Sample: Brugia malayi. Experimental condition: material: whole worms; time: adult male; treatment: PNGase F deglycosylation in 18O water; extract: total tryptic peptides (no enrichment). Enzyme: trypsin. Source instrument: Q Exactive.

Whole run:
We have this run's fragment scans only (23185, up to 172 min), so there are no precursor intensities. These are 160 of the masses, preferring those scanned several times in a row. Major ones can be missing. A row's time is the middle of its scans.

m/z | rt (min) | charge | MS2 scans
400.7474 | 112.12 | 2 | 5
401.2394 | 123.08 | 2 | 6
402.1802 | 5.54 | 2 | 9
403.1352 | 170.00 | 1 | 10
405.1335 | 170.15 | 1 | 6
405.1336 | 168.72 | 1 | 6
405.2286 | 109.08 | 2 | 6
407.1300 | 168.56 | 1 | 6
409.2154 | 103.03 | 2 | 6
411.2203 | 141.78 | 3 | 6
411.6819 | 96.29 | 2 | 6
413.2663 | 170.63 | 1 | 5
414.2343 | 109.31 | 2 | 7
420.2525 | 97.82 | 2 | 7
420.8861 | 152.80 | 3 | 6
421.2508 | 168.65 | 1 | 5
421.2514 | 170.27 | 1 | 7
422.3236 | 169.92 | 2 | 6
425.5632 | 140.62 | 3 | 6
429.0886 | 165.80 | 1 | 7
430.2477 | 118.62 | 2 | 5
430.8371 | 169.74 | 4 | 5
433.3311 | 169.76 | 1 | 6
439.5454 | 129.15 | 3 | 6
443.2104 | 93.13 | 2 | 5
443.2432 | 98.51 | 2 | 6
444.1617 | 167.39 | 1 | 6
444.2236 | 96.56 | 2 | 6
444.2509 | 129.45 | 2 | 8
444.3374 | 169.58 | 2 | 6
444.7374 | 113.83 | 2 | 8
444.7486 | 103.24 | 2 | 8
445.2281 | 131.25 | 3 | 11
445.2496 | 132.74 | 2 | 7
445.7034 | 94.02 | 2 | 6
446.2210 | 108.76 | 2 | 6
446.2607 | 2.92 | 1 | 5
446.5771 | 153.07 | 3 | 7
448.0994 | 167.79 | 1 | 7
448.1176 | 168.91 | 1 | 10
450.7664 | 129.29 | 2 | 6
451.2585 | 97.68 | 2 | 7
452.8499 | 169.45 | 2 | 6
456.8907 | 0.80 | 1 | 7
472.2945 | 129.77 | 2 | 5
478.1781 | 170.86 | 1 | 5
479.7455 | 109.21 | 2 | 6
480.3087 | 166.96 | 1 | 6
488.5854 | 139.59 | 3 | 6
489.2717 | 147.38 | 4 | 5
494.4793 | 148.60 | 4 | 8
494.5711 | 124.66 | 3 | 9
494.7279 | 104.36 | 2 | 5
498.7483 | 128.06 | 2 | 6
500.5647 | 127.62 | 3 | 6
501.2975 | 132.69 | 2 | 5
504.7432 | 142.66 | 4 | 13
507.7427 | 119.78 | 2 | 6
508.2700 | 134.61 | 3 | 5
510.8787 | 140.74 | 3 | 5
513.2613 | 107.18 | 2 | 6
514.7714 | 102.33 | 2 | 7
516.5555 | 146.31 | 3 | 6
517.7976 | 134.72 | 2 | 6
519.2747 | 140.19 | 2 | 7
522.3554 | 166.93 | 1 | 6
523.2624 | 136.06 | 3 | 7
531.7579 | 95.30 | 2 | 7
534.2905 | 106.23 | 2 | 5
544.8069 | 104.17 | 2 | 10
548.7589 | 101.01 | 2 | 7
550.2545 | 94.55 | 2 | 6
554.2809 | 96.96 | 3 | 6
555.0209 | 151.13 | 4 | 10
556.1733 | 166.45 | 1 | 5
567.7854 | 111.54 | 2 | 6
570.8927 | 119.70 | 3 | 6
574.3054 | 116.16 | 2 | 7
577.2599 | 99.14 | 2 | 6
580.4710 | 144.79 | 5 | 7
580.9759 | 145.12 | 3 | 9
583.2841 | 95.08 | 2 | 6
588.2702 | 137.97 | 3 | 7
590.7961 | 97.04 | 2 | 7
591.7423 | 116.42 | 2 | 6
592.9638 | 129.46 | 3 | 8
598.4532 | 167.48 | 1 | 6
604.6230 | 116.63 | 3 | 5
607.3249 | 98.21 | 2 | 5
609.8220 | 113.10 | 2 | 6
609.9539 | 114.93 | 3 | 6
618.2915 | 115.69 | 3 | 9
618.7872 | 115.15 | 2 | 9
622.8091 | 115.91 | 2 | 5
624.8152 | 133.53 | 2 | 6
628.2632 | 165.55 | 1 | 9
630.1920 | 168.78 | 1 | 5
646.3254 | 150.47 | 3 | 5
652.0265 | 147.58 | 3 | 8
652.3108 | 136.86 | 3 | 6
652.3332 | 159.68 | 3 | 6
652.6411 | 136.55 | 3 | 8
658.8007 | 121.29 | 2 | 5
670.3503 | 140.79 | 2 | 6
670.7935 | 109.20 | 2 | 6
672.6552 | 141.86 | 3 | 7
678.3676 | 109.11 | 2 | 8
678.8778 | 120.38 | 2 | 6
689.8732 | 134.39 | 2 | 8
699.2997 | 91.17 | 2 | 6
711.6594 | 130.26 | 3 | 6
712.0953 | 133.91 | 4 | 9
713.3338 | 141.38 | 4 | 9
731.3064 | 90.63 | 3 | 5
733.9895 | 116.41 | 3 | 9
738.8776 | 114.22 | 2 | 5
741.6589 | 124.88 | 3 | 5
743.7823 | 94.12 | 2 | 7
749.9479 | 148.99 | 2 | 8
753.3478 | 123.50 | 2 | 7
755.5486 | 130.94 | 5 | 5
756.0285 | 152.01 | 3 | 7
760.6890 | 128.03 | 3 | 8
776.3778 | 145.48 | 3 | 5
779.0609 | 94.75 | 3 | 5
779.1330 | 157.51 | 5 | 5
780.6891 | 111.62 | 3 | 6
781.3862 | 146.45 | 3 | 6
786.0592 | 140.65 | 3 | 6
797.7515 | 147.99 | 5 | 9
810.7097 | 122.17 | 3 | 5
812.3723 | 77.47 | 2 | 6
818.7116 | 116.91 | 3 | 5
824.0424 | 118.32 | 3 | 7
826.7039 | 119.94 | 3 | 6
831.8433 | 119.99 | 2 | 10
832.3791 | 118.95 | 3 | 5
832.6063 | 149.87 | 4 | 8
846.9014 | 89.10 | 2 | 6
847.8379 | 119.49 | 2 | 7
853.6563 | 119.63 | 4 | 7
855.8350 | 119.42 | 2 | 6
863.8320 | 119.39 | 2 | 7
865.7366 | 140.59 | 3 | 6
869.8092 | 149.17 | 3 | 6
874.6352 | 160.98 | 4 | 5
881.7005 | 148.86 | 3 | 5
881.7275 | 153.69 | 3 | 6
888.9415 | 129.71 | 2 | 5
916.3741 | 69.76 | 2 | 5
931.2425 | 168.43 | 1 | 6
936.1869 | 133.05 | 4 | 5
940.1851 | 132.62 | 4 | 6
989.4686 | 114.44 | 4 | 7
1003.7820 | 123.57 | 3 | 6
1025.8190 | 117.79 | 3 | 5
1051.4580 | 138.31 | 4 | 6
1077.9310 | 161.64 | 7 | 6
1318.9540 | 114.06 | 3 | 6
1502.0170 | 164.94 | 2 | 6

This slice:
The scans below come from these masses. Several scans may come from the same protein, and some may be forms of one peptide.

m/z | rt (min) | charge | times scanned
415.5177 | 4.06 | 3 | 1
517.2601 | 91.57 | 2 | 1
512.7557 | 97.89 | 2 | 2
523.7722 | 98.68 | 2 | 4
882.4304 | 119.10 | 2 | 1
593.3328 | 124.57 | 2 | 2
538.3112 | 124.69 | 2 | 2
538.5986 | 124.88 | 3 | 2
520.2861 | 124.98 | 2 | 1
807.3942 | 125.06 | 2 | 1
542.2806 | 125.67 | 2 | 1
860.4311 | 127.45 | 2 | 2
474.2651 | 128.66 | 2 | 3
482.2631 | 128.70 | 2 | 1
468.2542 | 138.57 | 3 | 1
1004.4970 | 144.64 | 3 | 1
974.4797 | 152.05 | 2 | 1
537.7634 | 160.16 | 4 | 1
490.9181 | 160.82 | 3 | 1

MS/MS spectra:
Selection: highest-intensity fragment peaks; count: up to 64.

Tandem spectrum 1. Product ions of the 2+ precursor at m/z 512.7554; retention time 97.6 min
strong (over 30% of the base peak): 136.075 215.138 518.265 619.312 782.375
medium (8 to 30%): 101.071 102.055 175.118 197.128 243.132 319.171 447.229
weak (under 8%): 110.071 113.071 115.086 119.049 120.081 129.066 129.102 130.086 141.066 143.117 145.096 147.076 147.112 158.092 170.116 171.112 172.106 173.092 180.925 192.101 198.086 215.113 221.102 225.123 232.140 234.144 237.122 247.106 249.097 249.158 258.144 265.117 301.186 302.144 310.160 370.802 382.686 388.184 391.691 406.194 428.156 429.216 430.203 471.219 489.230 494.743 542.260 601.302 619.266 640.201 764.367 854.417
Best match: ELYTAQSGR
ID confidence: high, 99%
From: Inositol-1-monophosphatase (Bm3350, A0A1I9G5X7)
Annotated peaks: immonium Q (101.071), a1 (102.055), immonium Y (136.075), internal TA-CO (145.096), y1-NH3 (158.092), internal TA (173.092), y1 (175.118), y2-NH3 (215.113), a2 (215.138), b2-H2O (225.123), y2 (232.140), internal YT-CO (237.122), b2 (243.132), internal YT-H2O (247.106), internal YT (265.117), y3-NH3 (302.144), y6²⁺ (310.160), y3 (319.171), y7-H2O²⁺ (382.686), b3-H2O (388.184), y7²⁺ (391.691), b3 (406.194), y4-H2O (429.216), y4-NH3 (430.203), y4 (447.229), b4-H2O (489.230), y5 (518.265), y6-H2O (601.302), y6 (619.312), y7-H2O (764.367), y7 (782.375)

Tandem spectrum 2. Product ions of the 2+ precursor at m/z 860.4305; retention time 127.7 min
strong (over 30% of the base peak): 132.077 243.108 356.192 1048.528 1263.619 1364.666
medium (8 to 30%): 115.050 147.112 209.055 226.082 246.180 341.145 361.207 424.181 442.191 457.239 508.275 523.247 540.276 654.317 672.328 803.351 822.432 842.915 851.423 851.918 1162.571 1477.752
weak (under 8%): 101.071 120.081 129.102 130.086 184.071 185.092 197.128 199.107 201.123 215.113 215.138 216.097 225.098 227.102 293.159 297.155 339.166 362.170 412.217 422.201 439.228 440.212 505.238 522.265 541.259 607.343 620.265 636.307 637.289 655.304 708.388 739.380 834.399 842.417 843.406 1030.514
Best match: NQLTTNPENTVFDVK
ID confidence: high, 99%
From: Endoplasmic reticulum chaperone BIP (Bm13661, A0A4E9F3R8)
Annotated peaks: immonium Q (101.071), immonium F (120.081), y1-H2O (129.102), y1-NH3 (130.086), y1 (147.112), internal LT-H2O (197.128), internal PE-CO (199.107), internal TV (201.123), a2 (215.113), internal LT (215.138), internal TN (216.097), b2-H2O (225.098), b2-NH3 (226.082), internal PE (227.102), b2 (243.108), y2 (246.180), b3-NH3 (339.166), internal NPE (341.145), b3 (356.192), y3 (361.207), internal VFD (362.170), b4-H2O (439.228), b4-NH3 (440.212), internal TNPE (442.191), b4 (457.239), y4 (508.275), b5-H2O (540.276), b5-NH3 (541.259), y5 (607.343), b6-H2O (654.317), b6-NH3 (655.304), b6 (672.328), y6 (708.388), y13²⁺ (739.380), y7 (822.432), parent-H2O²⁺ (851.423), parent-NH3²⁺ (851.918), y9-H2O (1030.514), y9 (1048.528), y10 (1162.571), y11 (1263.619), y12 (1364.666), y13 (1477.752)

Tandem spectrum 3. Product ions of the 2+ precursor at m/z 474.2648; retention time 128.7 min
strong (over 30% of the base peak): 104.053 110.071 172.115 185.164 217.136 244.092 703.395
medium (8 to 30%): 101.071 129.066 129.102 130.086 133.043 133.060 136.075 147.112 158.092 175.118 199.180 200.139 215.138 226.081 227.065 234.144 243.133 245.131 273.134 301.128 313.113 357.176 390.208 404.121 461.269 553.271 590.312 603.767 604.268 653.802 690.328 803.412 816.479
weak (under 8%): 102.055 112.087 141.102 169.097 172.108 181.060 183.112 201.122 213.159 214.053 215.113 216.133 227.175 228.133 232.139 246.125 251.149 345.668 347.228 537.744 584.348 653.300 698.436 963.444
Best match: MLIENLSK
ID confidence: high, 99%
From: Inositol-1-monophosphatase (Bm3350, A0A1I9G5X7)
Annotated peaks: immonium E (102.055), immonium M (104.053), y1-H2O (129.102), y1-NH3 (130.086), y1 (147.112), y2-H2O (216.133), a2 (217.136), y2 (234.144), b2 (245.131), y3 (347.228), internal IEN (357.176), y4 (461.269), y5 (590.312), y6 (703.395), y7 (816.479)
Another precursor seems to contribute: IVDQC(+57.02)IHYGTGR/3 at m/z 473.57, with y1 (175.118), b2 (213.159), y2 (232.139), y4 (390.208), y5 (553.271), y6 (690.328), y7 (803.412), y8 (963.444)

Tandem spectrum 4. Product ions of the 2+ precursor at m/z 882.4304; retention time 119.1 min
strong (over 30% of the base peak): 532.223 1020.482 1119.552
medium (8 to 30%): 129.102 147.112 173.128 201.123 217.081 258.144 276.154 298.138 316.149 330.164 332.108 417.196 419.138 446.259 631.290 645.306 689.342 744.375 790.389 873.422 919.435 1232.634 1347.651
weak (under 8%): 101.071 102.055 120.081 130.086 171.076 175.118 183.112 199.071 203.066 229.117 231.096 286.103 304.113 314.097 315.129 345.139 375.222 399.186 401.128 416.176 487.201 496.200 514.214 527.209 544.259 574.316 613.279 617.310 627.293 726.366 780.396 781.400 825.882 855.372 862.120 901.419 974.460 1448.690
Best match: LSDTDLVTETDQAVEK
ID confidence: high, 99%
From: Inositol-1-monophosphatase (Bm3350, A0A1I9G5X7)
Annotated peaks: immonium Q (101.071), immonium E (102.055), y1-H2O (129.102), y1-NH3 (130.086), y1 (147.112), a2 (173.128), b2-H2O (183.112), internal DT-H2O (199.071), b2 (201.123), internal SD (203.066), internal DT (217.081), internal DL (229.117), internal TE (231.096), y2-H2O (258.144), y2 (276.154), internal SDT-H2O (286.103), b3-H2O (298.138), internal SDT (304.113), internal DTD-H2O (314.097), internal DQA (315.129), b3 (316.149), internal TDL (330.164), internal DTD (332.108), internal TDQ (345.139), y3 (375.222), b4-H2O (399.186), internal TDQA (416.176), b4 (417.196), internal SDTD (419.138), y4 (446.259), b5-H2O (514.214), b5 (532.223), y5 (574.316), a6 (617.310), b6-H2O (627.293), b6 (645.306), y6 (689.342), b7-H2O (726.366), b7 (744.375), y7 (790.389), y15²⁺ (825.882), parent-H2O²⁺ (873.422), y8-H2O (901.419), y8 (919.435), b9 (974.460), y9 (1020.482), y10 (1119.552), y11 (1232.634), y12 (1347.651)

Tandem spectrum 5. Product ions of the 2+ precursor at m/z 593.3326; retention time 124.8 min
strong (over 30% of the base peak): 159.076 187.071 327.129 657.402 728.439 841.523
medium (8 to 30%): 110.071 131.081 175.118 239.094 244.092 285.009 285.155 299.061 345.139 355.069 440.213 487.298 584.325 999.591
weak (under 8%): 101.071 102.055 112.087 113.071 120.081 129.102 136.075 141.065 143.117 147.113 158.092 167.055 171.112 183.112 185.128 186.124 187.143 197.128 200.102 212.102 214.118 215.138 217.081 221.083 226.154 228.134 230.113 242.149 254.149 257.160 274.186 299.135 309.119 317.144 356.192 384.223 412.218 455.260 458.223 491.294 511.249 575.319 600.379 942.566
Best match: DAGTIAGLNVVR
ID confidence: high, 99%
From: Endoplasmic reticulum chaperone BIP (Bm13661, A0A4E9F3R8)
Annotated peaks: immonium R-NH3 (112.087), internal GL-CO (143.117), y1-NH3 (158.092), a2 (159.076), internal GL (171.112), y1 (175.118), internal IA (185.128), internal NV-CO (186.124), b2 (187.071), internal TI-CO (187.143), internal TI-H2O (197.128), internal AGT-H2O (212.102), internal NV (214.118), internal TI (215.138), internal LN (228.134), internal AGT (230.113), internal IAG (242.149), b3 (244.092), y2-NH3 (257.160), y2 (274.186), internal GLN (285.155), a4 (317.144), b4-H2O (327.129), b4 (345.139), internal AGLN (356.192), internal GLNV (384.223), b5-H2O (440.213), b5 (458.223), y4 (487.298), y10-H2O²⁺ (491.294), b6-H2O (511.249), parent-H2O²⁺ (584.325), y5 (600.379), y6 (657.402), y7 (728.439), y8 (841.523), y9 (942.566), y10 (999.591)

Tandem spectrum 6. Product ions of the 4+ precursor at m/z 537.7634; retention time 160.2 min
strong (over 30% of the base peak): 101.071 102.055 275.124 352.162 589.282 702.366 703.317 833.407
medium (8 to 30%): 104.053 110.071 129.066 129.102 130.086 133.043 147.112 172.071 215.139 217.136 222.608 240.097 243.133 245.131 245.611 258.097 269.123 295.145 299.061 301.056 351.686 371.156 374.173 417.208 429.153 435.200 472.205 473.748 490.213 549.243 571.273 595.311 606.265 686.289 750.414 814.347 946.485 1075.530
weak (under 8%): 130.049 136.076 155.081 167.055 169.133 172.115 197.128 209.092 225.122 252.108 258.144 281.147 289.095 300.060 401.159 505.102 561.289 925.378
Best match: HHNTVIMLELEQPGNC(+57.02)QK
ID confidence: high, 99%
From: Beta-galactosidase (Bm5835, A0A0H5S1L1)
Annotated peaks: immonium Q (101.071), immonium E (102.055), immonium M (104.053), immonium H (110.071), y1-H2O (129.102), y1-NH3 (130.086), immonium C(cam) (133.043), y1 (147.112), internal PG (155.081), internal GN (172.071), internal LE-CO (215.139), internal IM-CO (217.136), internal LE-H2O (225.122), internal LE (243.133), internal IM (245.131), b4²⁺ (245.611), internal HN (252.108), y2-NH3 (258.144), internal PGN (269.123), b2 (275.124), internal C(+57.02)Q (289.095), b5²⁺ (295.145), b6²⁺ (351.686), y6²⁺ (352.162), b3-H2O (371.156), internal MLE (374.173), b7²⁺ (417.208), internal PGNC(+57.02) (429.153), y3 (435.200), b4-H2O (472.205), b8²⁺ (473.748), b4 (490.213), y4 (549.243), a5 (561.289), b5-H2O (571.273), b5 (589.282), y5 (606.265), y6-NH3 (686.289), b6 (702.366), y6 (703.317), y7-NH3 (814.347), b7 (833.407), b8 (946.485), b9 (1075.530)

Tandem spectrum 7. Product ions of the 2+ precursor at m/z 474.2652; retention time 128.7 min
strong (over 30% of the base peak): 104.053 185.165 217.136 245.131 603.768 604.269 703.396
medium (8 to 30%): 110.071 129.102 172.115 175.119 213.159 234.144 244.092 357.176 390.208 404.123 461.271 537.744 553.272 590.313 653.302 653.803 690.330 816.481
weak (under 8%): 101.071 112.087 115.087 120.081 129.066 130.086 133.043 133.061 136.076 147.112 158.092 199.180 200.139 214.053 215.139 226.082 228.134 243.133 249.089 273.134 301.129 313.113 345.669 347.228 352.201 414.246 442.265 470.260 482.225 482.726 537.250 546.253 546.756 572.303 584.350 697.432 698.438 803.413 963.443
Same precursor as scan 3 and at about the same time. Recurring here: scan 3's b2, y1, y2, y3, y4, y5, y6 and y7.
Best match: MLIENLSK
ID confidence: high, 99%
From: Inositol-1-monophosphatase (Bm3350, A0A1I9G5X7)
Annotated peaks: immonium M (104.053), y1-H2O (129.102), y1-NH3 (130.086), y1 (147.112), internal NL-CO (200.139), internal IE-CO (215.139), a2 (217.136), internal EN-H2O (226.082), internal NL (228.134), y2 (234.144), internal IE (243.133), internal EN (244.092), b2 (245.131), y3 (347.228), y6²⁺ (352.201), internal IEN (357.176), y4 (461.271), internal LIEN (470.260), y5-H2O (572.303), y5 (590.313), y6 (703.396), y7 (816.481)
Another precursor seems to contribute: IVDQC(+57.02)IHYGTGR/3 at m/z 473.57, with y1 (175.119), b2 (213.159), y4 (390.208), y5 (553.272), y6 (690.330), y7 (803.413), y8 (963.443)

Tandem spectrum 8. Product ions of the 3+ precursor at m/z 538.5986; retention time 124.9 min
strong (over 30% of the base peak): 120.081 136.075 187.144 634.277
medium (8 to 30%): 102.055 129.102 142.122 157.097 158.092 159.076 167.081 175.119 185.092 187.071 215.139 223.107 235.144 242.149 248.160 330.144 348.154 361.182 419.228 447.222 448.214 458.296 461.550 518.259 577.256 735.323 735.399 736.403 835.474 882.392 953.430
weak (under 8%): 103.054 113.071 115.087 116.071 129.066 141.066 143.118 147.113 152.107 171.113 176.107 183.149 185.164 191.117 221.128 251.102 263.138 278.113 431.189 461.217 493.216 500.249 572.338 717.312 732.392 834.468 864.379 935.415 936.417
Best match: ITPSYVAFTGESGER
ID confidence: high, 99%
From: Endoplasmic reticulum chaperone BIP (Bm13661, A0A4E9F3R8)
Annotated peaks: immonium E (102.055), immonium F (120.081), immonium Y (136.075), internal TG-H2O (141.066), internal VA-CO (143.118), internal PS-CO (157.097), y1-NH3 (158.092), internal TG (159.076), internal PS-H2O (167.081), internal VA (171.113), y1 (175.119), internal PS (185.092), internal GE (187.071), a2 (187.144), b2 (215.139), internal SY-CO (223.107), internal YV-CO (235.144), internal SY (251.102), internal YV (263.138), internal PSY-H2O (330.144), internal PSY (348.154), y3 (361.182), internal VAFT (419.228), y4-NH3 (431.189), internal PSYV (447.222), y4 (448.214), internal PSYVA (518.259), y5 (577.256), y6 (634.277), y7-H2O (717.312), b7 (732.392), y7 (735.323), y8-H2O (864.379), y8 (882.392), y9-H2O (935.415), y9-H2O 13C (936.417), y9 (953.430)
Another precursor seems to contribute: AGIVYNPITK/2 at m/z 538.31, with b2 (129.066), y1 (147.113), b3 (242.149), y2 (248.160), y4 (458.296), y5 (572.338), y6 (735.399), y7 (834.468)

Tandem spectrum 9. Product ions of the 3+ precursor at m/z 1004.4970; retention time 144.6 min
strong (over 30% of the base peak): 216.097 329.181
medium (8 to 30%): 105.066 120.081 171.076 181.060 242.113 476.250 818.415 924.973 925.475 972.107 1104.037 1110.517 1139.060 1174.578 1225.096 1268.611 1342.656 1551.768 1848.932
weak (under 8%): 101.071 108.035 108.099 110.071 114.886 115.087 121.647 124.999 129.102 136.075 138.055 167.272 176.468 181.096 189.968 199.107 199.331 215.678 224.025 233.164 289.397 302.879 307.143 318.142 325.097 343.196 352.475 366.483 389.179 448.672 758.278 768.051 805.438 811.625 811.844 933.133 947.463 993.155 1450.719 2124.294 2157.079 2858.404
Best match: SQIFSTAADNQPTVTIQVYEGERPMTK
ID confidence: high, 99%
From: Endoplasmic reticulum chaperone BIP (Bm13661, A0A4E9F3R8)
Annotated peaks: immonium Q (101.071), immonium F (120.081), y1-H2O (129.102), immonium Y (136.075), y3-H2O²⁺ (181.096), internal PT (199.107), b2 (216.097), b3 (329.181), internal TIQ (343.196), b4 (476.250), y7 (818.415), y16²⁺ (924.973), y16²⁺ 13C (925.475), y8 (947.463), y9 (1110.517), y20²⁺ (1139.060), y21²⁺ (1174.578), y22²⁺ (1225.096), b23²⁺ (1268.611), y12 (1450.719), y13 (1551.768), y16 (1848.932)

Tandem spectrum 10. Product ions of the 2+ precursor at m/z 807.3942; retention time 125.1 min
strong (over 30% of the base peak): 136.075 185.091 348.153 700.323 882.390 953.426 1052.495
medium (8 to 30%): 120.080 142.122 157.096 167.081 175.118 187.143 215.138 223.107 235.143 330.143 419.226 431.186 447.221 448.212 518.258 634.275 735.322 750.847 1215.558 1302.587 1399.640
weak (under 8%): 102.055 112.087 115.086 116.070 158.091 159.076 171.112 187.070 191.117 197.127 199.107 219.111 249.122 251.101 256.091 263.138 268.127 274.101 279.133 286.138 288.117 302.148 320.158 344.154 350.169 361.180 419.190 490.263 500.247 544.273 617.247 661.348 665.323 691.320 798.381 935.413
Same neutral mass as scan 8, in a different charge state and at about the same time. Recurring here: that scan's b2, y1, y3, y4, y6, y7, y8 and y9.
Best match: ITPSYVAFTGESGER
ID confidence: high, 99%
From: Endoplasmic reticulum chaperone BIP (Bm13661, A0A4E9F3R8)
Annotated peaks: immonium E (102.055), immonium R-NH3 (112.087), immonium F (120.080), immonium Y (136.075), internal PS-CO (157.096), y1-NH3 (158.091), internal TG (159.076), internal PS-H2O (167.081), internal VA (171.112), y1 (175.118), internal PS (185.091), internal GE (187.070), a2 (187.143), internal AF-CO (191.117), b2-H2O (197.127), internal TP (199.107), b2 (215.138), internal AF (219.111), internal SY-CO (223.107), internal YV-CO (235.143), internal FT (249.122), internal SY (251.101), internal GES-H2O (256.091), internal YV (263.138), internal TPS-H2O (268.127), internal GES (274.101), internal TPS (286.138), internal TGE (288.117), internal AFT-H2O (302.148), internal AFT (320.158), internal PSY-H2O (330.143), y3-NH3 (344.154), internal PSY (348.153), internal SYV (350.169), y3 (361.180), internal VAFT (419.226), y4-NH3 (431.186), internal PSYV (447.221), y4 (448.212), internal PSYVA (518.258), b5-H2O (544.273), y6-NH3 (617.247), y6 (634.275), b6 (661.348), internal PSYVAF (665.323), y13-H2O²⁺ (691.320), y13²⁺ (700.323), y7 (735.322), y14²⁺ (750.847), parent-H2O²⁺ (798.381), y8 (882.390), y9-H2O (935.413), y9 (953.426), y10 (1052.495), y11 (1215.558), y12 (1302.587), y13 (1399.640)

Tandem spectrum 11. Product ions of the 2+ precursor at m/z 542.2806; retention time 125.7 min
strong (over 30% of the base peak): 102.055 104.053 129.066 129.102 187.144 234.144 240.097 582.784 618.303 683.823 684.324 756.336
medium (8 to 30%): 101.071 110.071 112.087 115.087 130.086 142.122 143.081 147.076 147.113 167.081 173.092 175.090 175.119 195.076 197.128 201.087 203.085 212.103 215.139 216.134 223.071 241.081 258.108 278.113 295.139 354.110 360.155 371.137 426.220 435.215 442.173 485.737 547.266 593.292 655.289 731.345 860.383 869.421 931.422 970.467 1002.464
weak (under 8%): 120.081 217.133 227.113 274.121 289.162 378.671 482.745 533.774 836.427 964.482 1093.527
Best match: ITITNDHNR
ID confidence: high, 99%
From: Endoplasmic reticulum chaperone BIP (Bm13661, A0A4E9F3R8)
Annotated peaks: immonium H (110.071), immonium R-NH3 (112.087), y1 (175.119), a2 (187.144), b2-H2O (197.128), b2 (215.139), y2 (289.162), y6²⁺ (378.671), y3 (426.220), y7²⁺ (435.215), y8²⁺ (485.737), y5 (655.289), y6 (756.336), y7 (869.421), y8 (970.467)
Another precursor seems to contribute: EQMAAEQSRPFDSK/3 at m/z 541.92, with y1 (147.113), y2 (234.144), b2 (258.108), y5 (593.292), y7 (836.427), y8 (964.482), y9 (1093.527)

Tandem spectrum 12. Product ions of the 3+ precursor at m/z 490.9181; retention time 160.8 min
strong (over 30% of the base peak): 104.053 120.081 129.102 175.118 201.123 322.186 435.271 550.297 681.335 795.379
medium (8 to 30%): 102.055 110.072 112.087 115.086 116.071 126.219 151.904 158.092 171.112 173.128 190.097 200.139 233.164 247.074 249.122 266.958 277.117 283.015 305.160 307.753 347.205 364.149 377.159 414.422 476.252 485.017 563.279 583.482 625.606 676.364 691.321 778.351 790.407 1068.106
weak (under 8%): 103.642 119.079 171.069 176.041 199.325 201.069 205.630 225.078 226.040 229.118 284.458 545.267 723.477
Best match: AKFESLNMDLFR
ID confidence: high, 98%
From: Endoplasmic reticulum chaperone BIP (Bm13661, A0A4E9F3R8)
Annotated peaks: immonium E (102.055), immonium M (104.053), immonium R-NH3 (112.087), immonium F (120.081), y1-NH3 (158.092), internal SL-CO (173.128), y1 (175.118), b2 (200.139), internal SL (201.123), internal DL (229.118), internal MD (247.074), internal FE-CO (249.122), internal FE (277.117), y2-NH3 (305.160), y2 (322.186), b3 (347.205), internal FES (364.149), y3 (435.271), b4 (476.252), b5-H2O (545.267), y4 (550.297), b5 (563.279), b6 (676.364), y5 (681.335), y6-NH3 (778.351), b7 (790.407), y6 (795.379)

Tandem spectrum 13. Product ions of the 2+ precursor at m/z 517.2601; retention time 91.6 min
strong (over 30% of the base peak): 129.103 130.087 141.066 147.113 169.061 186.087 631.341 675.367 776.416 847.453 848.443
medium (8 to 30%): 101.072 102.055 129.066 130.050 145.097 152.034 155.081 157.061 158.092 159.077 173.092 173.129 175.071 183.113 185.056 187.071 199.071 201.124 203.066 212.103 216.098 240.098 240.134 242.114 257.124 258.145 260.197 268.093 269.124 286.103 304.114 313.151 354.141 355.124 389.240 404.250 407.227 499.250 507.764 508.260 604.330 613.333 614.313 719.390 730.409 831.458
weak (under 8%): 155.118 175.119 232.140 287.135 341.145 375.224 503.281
Best match: DSTVQQDIK
ID confidence: high, 99%
From: Endoplasmic reticulum chaperone BIP (Bm13661, A0A4E9F3R8)
Annotated peaks: immonium Q (101.072), y1-H2O (129.103), y1-NH3 (130.087), y1 (147.113), a2 (175.071), b2-H2O (185.056), b2 (203.066), y2 (260.197), b3-H2O (286.103), b3 (304.114), y3 (375.224), y7-H2O²⁺ (407.227), y4 (503.281), parent-H2O²⁺ (508.260), y5-H2O (613.333), y5-NH3 (614.313), y5 (631.341), y6 (730.409), y7 (831.458)
Another precursor seems to contribute: ANATASQLEK/2 at m/z 516.77, with b2 (186.087), b3 (257.124), y3 (389.240), y5 (604.330), y6 (675.367), y7 (776.416), y8 (847.453)

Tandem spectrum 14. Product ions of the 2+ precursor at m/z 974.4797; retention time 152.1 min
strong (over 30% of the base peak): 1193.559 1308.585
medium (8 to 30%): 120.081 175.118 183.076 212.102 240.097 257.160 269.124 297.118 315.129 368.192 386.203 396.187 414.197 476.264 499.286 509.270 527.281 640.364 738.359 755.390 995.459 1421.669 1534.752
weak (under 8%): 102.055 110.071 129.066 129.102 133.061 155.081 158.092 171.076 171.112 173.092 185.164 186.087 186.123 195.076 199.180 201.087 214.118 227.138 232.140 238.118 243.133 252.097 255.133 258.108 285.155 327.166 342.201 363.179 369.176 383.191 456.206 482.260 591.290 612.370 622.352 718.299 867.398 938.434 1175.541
Best match: EAGGVLLDPTGAEFDIMGR
ID confidence: high, 99%
From: Inositol-1-monophosphatase (Bm3350, A0A1I9G5X7)
Annotated peaks: a1 (102.055), immonium F (120.081), internal AG (129.066), y1-NH3 (158.092), a2 (173.092), y1 (175.118), b2-H2O (183.076), internal AGG (186.087), b2 (201.087), internal GGV (214.118), y2 (232.140), b3-H2O (240.097), b3 (258.108), internal AGGV (285.155), b4-H2O (297.118), b4 (315.129), internal PTGA (327.166), internal LLD (342.201), y3 (363.179), a5 (386.203), b5-H2O (396.187), b5 (414.197), internal PTGAE (456.206), y4 (476.264), a6 (499.286), b6-H2O (509.270), b6 (527.281), y5 (591.290), a7 (612.370), b7-H2O (622.352), b7 (640.364), y6 (738.359), b8 (755.390), y7 (867.398), y8 (938.434), y9 (995.459), y11-H2O (1175.541), y11 (1193.559), y12 (1308.585), y13 (1421.669), y14 (1534.752)

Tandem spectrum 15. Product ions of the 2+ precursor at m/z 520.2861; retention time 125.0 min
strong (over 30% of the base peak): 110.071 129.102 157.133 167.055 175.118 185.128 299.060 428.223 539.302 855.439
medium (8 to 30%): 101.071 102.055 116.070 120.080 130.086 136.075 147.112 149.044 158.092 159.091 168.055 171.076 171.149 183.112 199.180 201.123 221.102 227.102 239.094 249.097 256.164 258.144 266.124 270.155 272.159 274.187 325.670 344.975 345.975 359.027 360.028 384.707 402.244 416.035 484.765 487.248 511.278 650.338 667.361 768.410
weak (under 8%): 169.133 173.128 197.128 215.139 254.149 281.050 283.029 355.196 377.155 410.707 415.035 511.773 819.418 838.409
Best match: ALSTQHQVR
ID confidence: high, 99%
From: Endoplasmic reticulum chaperone BIP (Bm13661, A0A4E9F3R8)
Annotated peaks: immonium Q (101.071), immonium H (110.071), a2 (157.133), y1-NH3 (158.092), internal LS-CO (173.128), y1 (175.118), internal LS-H2O (183.112), b2 (185.128), internal LS (201.123), b3-H2O (254.149), internal QH (266.124), y4²⁺ (270.155), b3 (272.159), y2 (274.187), y5-NH3²⁺ (325.670), b4-H2O (355.196), y6²⁺ (384.707), y3 (402.244), y7²⁺ (428.223), y8²⁺ (484.765), parent-H2O²⁺ (511.278), parent-NH3²⁺ (511.773), y4 (539.302), y5-NH3 (650.338), y5 (667.361), y6 (768.410), y7-NH3 (838.409), y7 (855.439)

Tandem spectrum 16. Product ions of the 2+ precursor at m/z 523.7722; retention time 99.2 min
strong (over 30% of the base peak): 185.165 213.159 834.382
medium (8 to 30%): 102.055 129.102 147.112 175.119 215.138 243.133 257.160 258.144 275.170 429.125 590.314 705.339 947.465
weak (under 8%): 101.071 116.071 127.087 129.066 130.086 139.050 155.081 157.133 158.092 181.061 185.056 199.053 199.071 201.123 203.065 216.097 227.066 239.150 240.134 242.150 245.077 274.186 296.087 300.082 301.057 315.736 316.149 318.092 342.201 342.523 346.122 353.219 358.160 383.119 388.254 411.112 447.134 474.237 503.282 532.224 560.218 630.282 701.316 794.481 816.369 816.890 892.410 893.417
Best match: VLEDSDIQK
ID confidence: high, 99%
From: Endoplasmic reticulum chaperone BIP (Bm13661, A0A4E9F3R8)
Annotated peaks: immonium Q (101.071), immonium E (102.055), y1-H2O (129.102), y1-NH3 (130.086), y1 (147.112), internal DS-H2O (185.056), a2 (185.165), internal DS (203.065), b2 (213.159), internal LE-CO (215.138), internal ED-H2O (227.066), internal IQ (242.150), internal LE (243.133), internal ED (245.077), y2-H2O (257.160), y2-NH3 (258.144), y2 (275.170), internal DSD-H2O (300.082), internal SDI (316.149), internal DSD (318.092), b3 (342.201), internal LED (358.160), y3 (388.254), internal EDSD (447.134), y8²⁺ (474.237), y4 (503.282), y5 (590.314), y6 (705.339), y7-H2O (816.369), y7 (834.382), y8 (947.465)

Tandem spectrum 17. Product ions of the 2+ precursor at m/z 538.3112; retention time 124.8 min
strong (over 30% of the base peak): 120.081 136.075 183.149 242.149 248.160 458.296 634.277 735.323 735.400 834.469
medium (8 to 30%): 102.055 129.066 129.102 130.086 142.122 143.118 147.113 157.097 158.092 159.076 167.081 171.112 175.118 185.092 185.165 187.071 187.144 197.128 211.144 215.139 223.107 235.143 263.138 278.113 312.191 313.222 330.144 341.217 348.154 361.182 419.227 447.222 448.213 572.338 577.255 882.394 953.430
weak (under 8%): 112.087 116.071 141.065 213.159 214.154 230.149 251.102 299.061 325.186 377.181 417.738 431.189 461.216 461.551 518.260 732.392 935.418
Best match: AGIVYNPITK
ID confidence: high, 99%
From: Inositol-1-monophosphatase (Bm3350, A0A1I9G5X7)
Annotated peaks: b2 (129.066), y1-H2O (129.102), y1-NH3 (130.086), immonium Y (136.075), y1 (147.113), a3 (214.154), y2-H2O (230.149), b3 (242.149), y2 (248.160), a4 (313.222), internal NPI (325.186), b4 (341.217), internal VYN (377.181), y7²⁺ (417.738), y4 (458.296), y5 (572.338), y6 (735.400), y7 (834.469)
Another precursor seems to contribute: ITPSYVAFTGESGER/3 at m/z 538.60, with y1 (175.118), b2 (215.139), b3 (312.191), y3 (361.182), y4 (448.213), y5 (577.255), y6 (634.277), b7 (732.392), y7 (735.323), y8 (882.394), y9 (953.430)

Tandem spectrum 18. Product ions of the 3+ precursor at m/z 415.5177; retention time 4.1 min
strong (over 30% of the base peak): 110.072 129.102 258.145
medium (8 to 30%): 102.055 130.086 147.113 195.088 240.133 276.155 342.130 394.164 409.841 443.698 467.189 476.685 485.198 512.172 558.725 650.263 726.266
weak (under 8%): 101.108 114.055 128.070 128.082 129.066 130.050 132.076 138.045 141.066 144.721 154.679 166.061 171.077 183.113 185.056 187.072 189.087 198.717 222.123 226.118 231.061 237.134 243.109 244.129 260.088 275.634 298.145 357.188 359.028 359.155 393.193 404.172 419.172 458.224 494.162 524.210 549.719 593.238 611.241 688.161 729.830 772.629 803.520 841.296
Best match: KDDVHGSDDEK
ID confidence: high, 99%
From: Endoplasmic reticulum chaperone BIP (Bm13661, A0A4E9F3R8)
Annotated peaks: a1 (101.108), immonium E (102.055), immonium H (110.072), b2-NH3²⁺ (114.055), y1-H2O (129.102), y1-NH3 (130.086), y1 (147.113), b3-H2O²⁺ (171.077), internal HG (195.088), b2-H2O (226.118), internal DD (231.061), internal VH (237.134), b2 (244.129), y2-H2O (258.145), internal GSD (260.088), y2 (276.155), b5²⁺ (298.145), b3-NH3 (342.130), b3 (359.155), y7²⁺ (394.164), parent-NH3³⁺ (409.841), b8-NH3²⁺ (419.172), y8²⁺ (443.698), b4 (458.224), internal DDVH (467.189), b9-NH3²⁺ (476.685), b9²⁺ (485.198), b10²⁺ (549.719), y10²⁺ (558.725), y5 (593.238), y6 (650.263)

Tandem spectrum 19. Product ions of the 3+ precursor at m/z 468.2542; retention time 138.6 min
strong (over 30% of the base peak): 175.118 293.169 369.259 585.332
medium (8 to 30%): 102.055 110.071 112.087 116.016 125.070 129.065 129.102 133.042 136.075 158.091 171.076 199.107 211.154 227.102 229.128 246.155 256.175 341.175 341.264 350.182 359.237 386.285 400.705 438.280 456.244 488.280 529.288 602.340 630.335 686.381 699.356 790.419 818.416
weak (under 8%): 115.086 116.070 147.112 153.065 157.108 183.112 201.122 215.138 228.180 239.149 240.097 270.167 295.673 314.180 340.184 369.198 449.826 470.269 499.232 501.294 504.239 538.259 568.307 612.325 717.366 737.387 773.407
Best match: RVLC(+57.02)TSTPELAR
ID confidence: high, 99%
From: Inositol-1-monophosphatase (Bm3350, A0A1I9G5X7)
Annotated peaks: immonium E (102.055), immonium R-NH3 (112.087), immonium C(cam) (133.042), y1-H2O (157.108), y1-NH3 (158.091), y1 (175.118), internal TP (199.107), internal PE (227.102), a2 (228.180), y2-NH3 (229.128), b2-NH3 (239.149), y2 (246.155), b2 (256.175), y5²⁺ (293.169), internal PEL (340.184), a3 (341.264), b6-H2O²⁺ (350.182), y3 (359.237), b3 (369.259), b7-H2O²⁺ (400.705), y4-H2O (470.269), y4 (488.280), a4 (501.294), b4 (529.288), y5-NH3 (568.307), y5 (585.332), a5 (602.340), b5-H2O (612.325), b5 (630.335), y6 (686.381), b6-H2O (699.356), b6 (717.366), y7 (773.407), a7 (790.419), b7 (818.416)

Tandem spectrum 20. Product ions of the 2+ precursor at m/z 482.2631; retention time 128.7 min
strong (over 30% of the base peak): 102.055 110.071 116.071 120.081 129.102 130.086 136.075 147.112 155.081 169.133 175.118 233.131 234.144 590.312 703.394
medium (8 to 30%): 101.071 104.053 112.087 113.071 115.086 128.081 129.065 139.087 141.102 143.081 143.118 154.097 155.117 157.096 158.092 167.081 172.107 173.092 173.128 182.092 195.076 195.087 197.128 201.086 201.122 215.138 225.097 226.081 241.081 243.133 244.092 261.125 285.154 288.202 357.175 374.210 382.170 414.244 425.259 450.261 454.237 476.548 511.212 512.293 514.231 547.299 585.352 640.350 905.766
Relative to scan 7, the neutral mass is about 16.00 Da heavier. Recurring here: that scan's y1, y2, y5 and y6. Moved by the same mass: that scan's b2 to 261.125.
Best match: M(+15.99)LIENLSK
ID confidence: high, 98%
From: Inositol-1-monophosphatase (Bm3350, A0A1I9G5X7)
Annotated peaks: immonium E (102.055), immonium M (104.053), y1-H2O (129.102), y1-NH3 (130.086), y1 (147.112), b2-CH4SO (197.128), a2 (233.131), y2 (234.144), b2 (261.125), b3 (374.210), parent-CH4SO²⁺ (450.261), y5 (590.312), y6 (703.394)

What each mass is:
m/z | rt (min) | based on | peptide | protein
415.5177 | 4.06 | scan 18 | KDDVHGSDDEK | Endoplasmic reticulum chaperone BIP (A0A4E9F3R8)
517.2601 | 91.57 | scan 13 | DSTVQQDIK | Endoplasmic reticulum chaperone BIP (A0A4E9F3R8)
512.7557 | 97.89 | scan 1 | ELYTAQSGR | Inositol-1-monophosphatase (A0A1I9G5X7)
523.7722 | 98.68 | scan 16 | VLEDSDIQK | Endoplasmic reticulum chaperone BIP (A0A4E9F3R8)
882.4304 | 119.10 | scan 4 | LSDTDLVTETDQAVEK | Inositol-1-monophosphatase (A0A1I9G5X7)
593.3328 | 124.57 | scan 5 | DAGTIAGLNVVR | Endoplasmic reticulum chaperone BIP (A0A4E9F3R8)
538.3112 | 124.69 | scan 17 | AGIVYNPITK | Inositol-1-monophosphatase (A0A1I9G5X7)
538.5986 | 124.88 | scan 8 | ITPSYVAFTGESGER | Endoplasmic reticulum chaperone BIP (A0A4E9F3R8)
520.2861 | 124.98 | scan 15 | ALSTQHQVR | Endoplasmic reticulum chaperone BIP (A0A4E9F3R8)
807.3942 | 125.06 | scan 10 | ITPSYVAFTGESGER | Endoplasmic reticulum chaperone BIP (A0A4E9F3R8)
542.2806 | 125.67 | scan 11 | ITITNDHNR | Endoplasmic reticulum chaperone BIP (A0A4E9F3R8)
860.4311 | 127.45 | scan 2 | NQLTTNPENTVFDVK | Endoplasmic reticulum chaperone BIP (A0A4E9F3R8)
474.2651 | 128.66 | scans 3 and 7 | MLIENLSK | Inositol-1-monophosphatase (A0A1I9G5X7)
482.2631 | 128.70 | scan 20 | M(+15.99)LIENLSK | Inositol-1-monophosphatase (A0A1I9G5X7)
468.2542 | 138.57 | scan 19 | RVLC(+57.02)TSTPELAR | Inositol-1-monophosphatase (A0A1I9G5X7)
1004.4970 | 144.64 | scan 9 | SQIFSTAADNQPTVTIQVYEGERPMTK | Endoplasmic reticulum chaperone BIP (A0A4E9F3R8)
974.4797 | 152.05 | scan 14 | EAGGVLLDPTGAEFDIMGR | Inositol-1-monophosphatase (A0A1I9G5X7)
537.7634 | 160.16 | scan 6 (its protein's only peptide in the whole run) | HHNTVIMLELEQPGNC(+57.02)QK | Beta-galactosidase (A0A0H5S1L1) (rests on one peptide)
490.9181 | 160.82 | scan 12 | AKFESLNMDLFR | Endoplasmic reticulum chaperone BIP (A0A4E9F3R8)

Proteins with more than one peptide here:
- Scans 1, 3, 4, 7, 14, 17, 19 and 20: 6 peptides of Inositol-1-monophosphatase (Bm3350, A0A1I9G5X7). These scans cover residues 78-101, 160-178 and 275-305 of its 320 residues.
- Scans 2, 5, 8, 9, 10, 11, 12, 13, 15, 16 and 18: 10 peptides of Endoplasmic reticulum chaperone BIP (Bm13661, A0A4E9F3R8). These scans cover residues 27-37, 75-89, 97-111, 120-128, 200-211, 312-320, 339-350, 359-367, 462-488 and 538-546 of its 669 residues.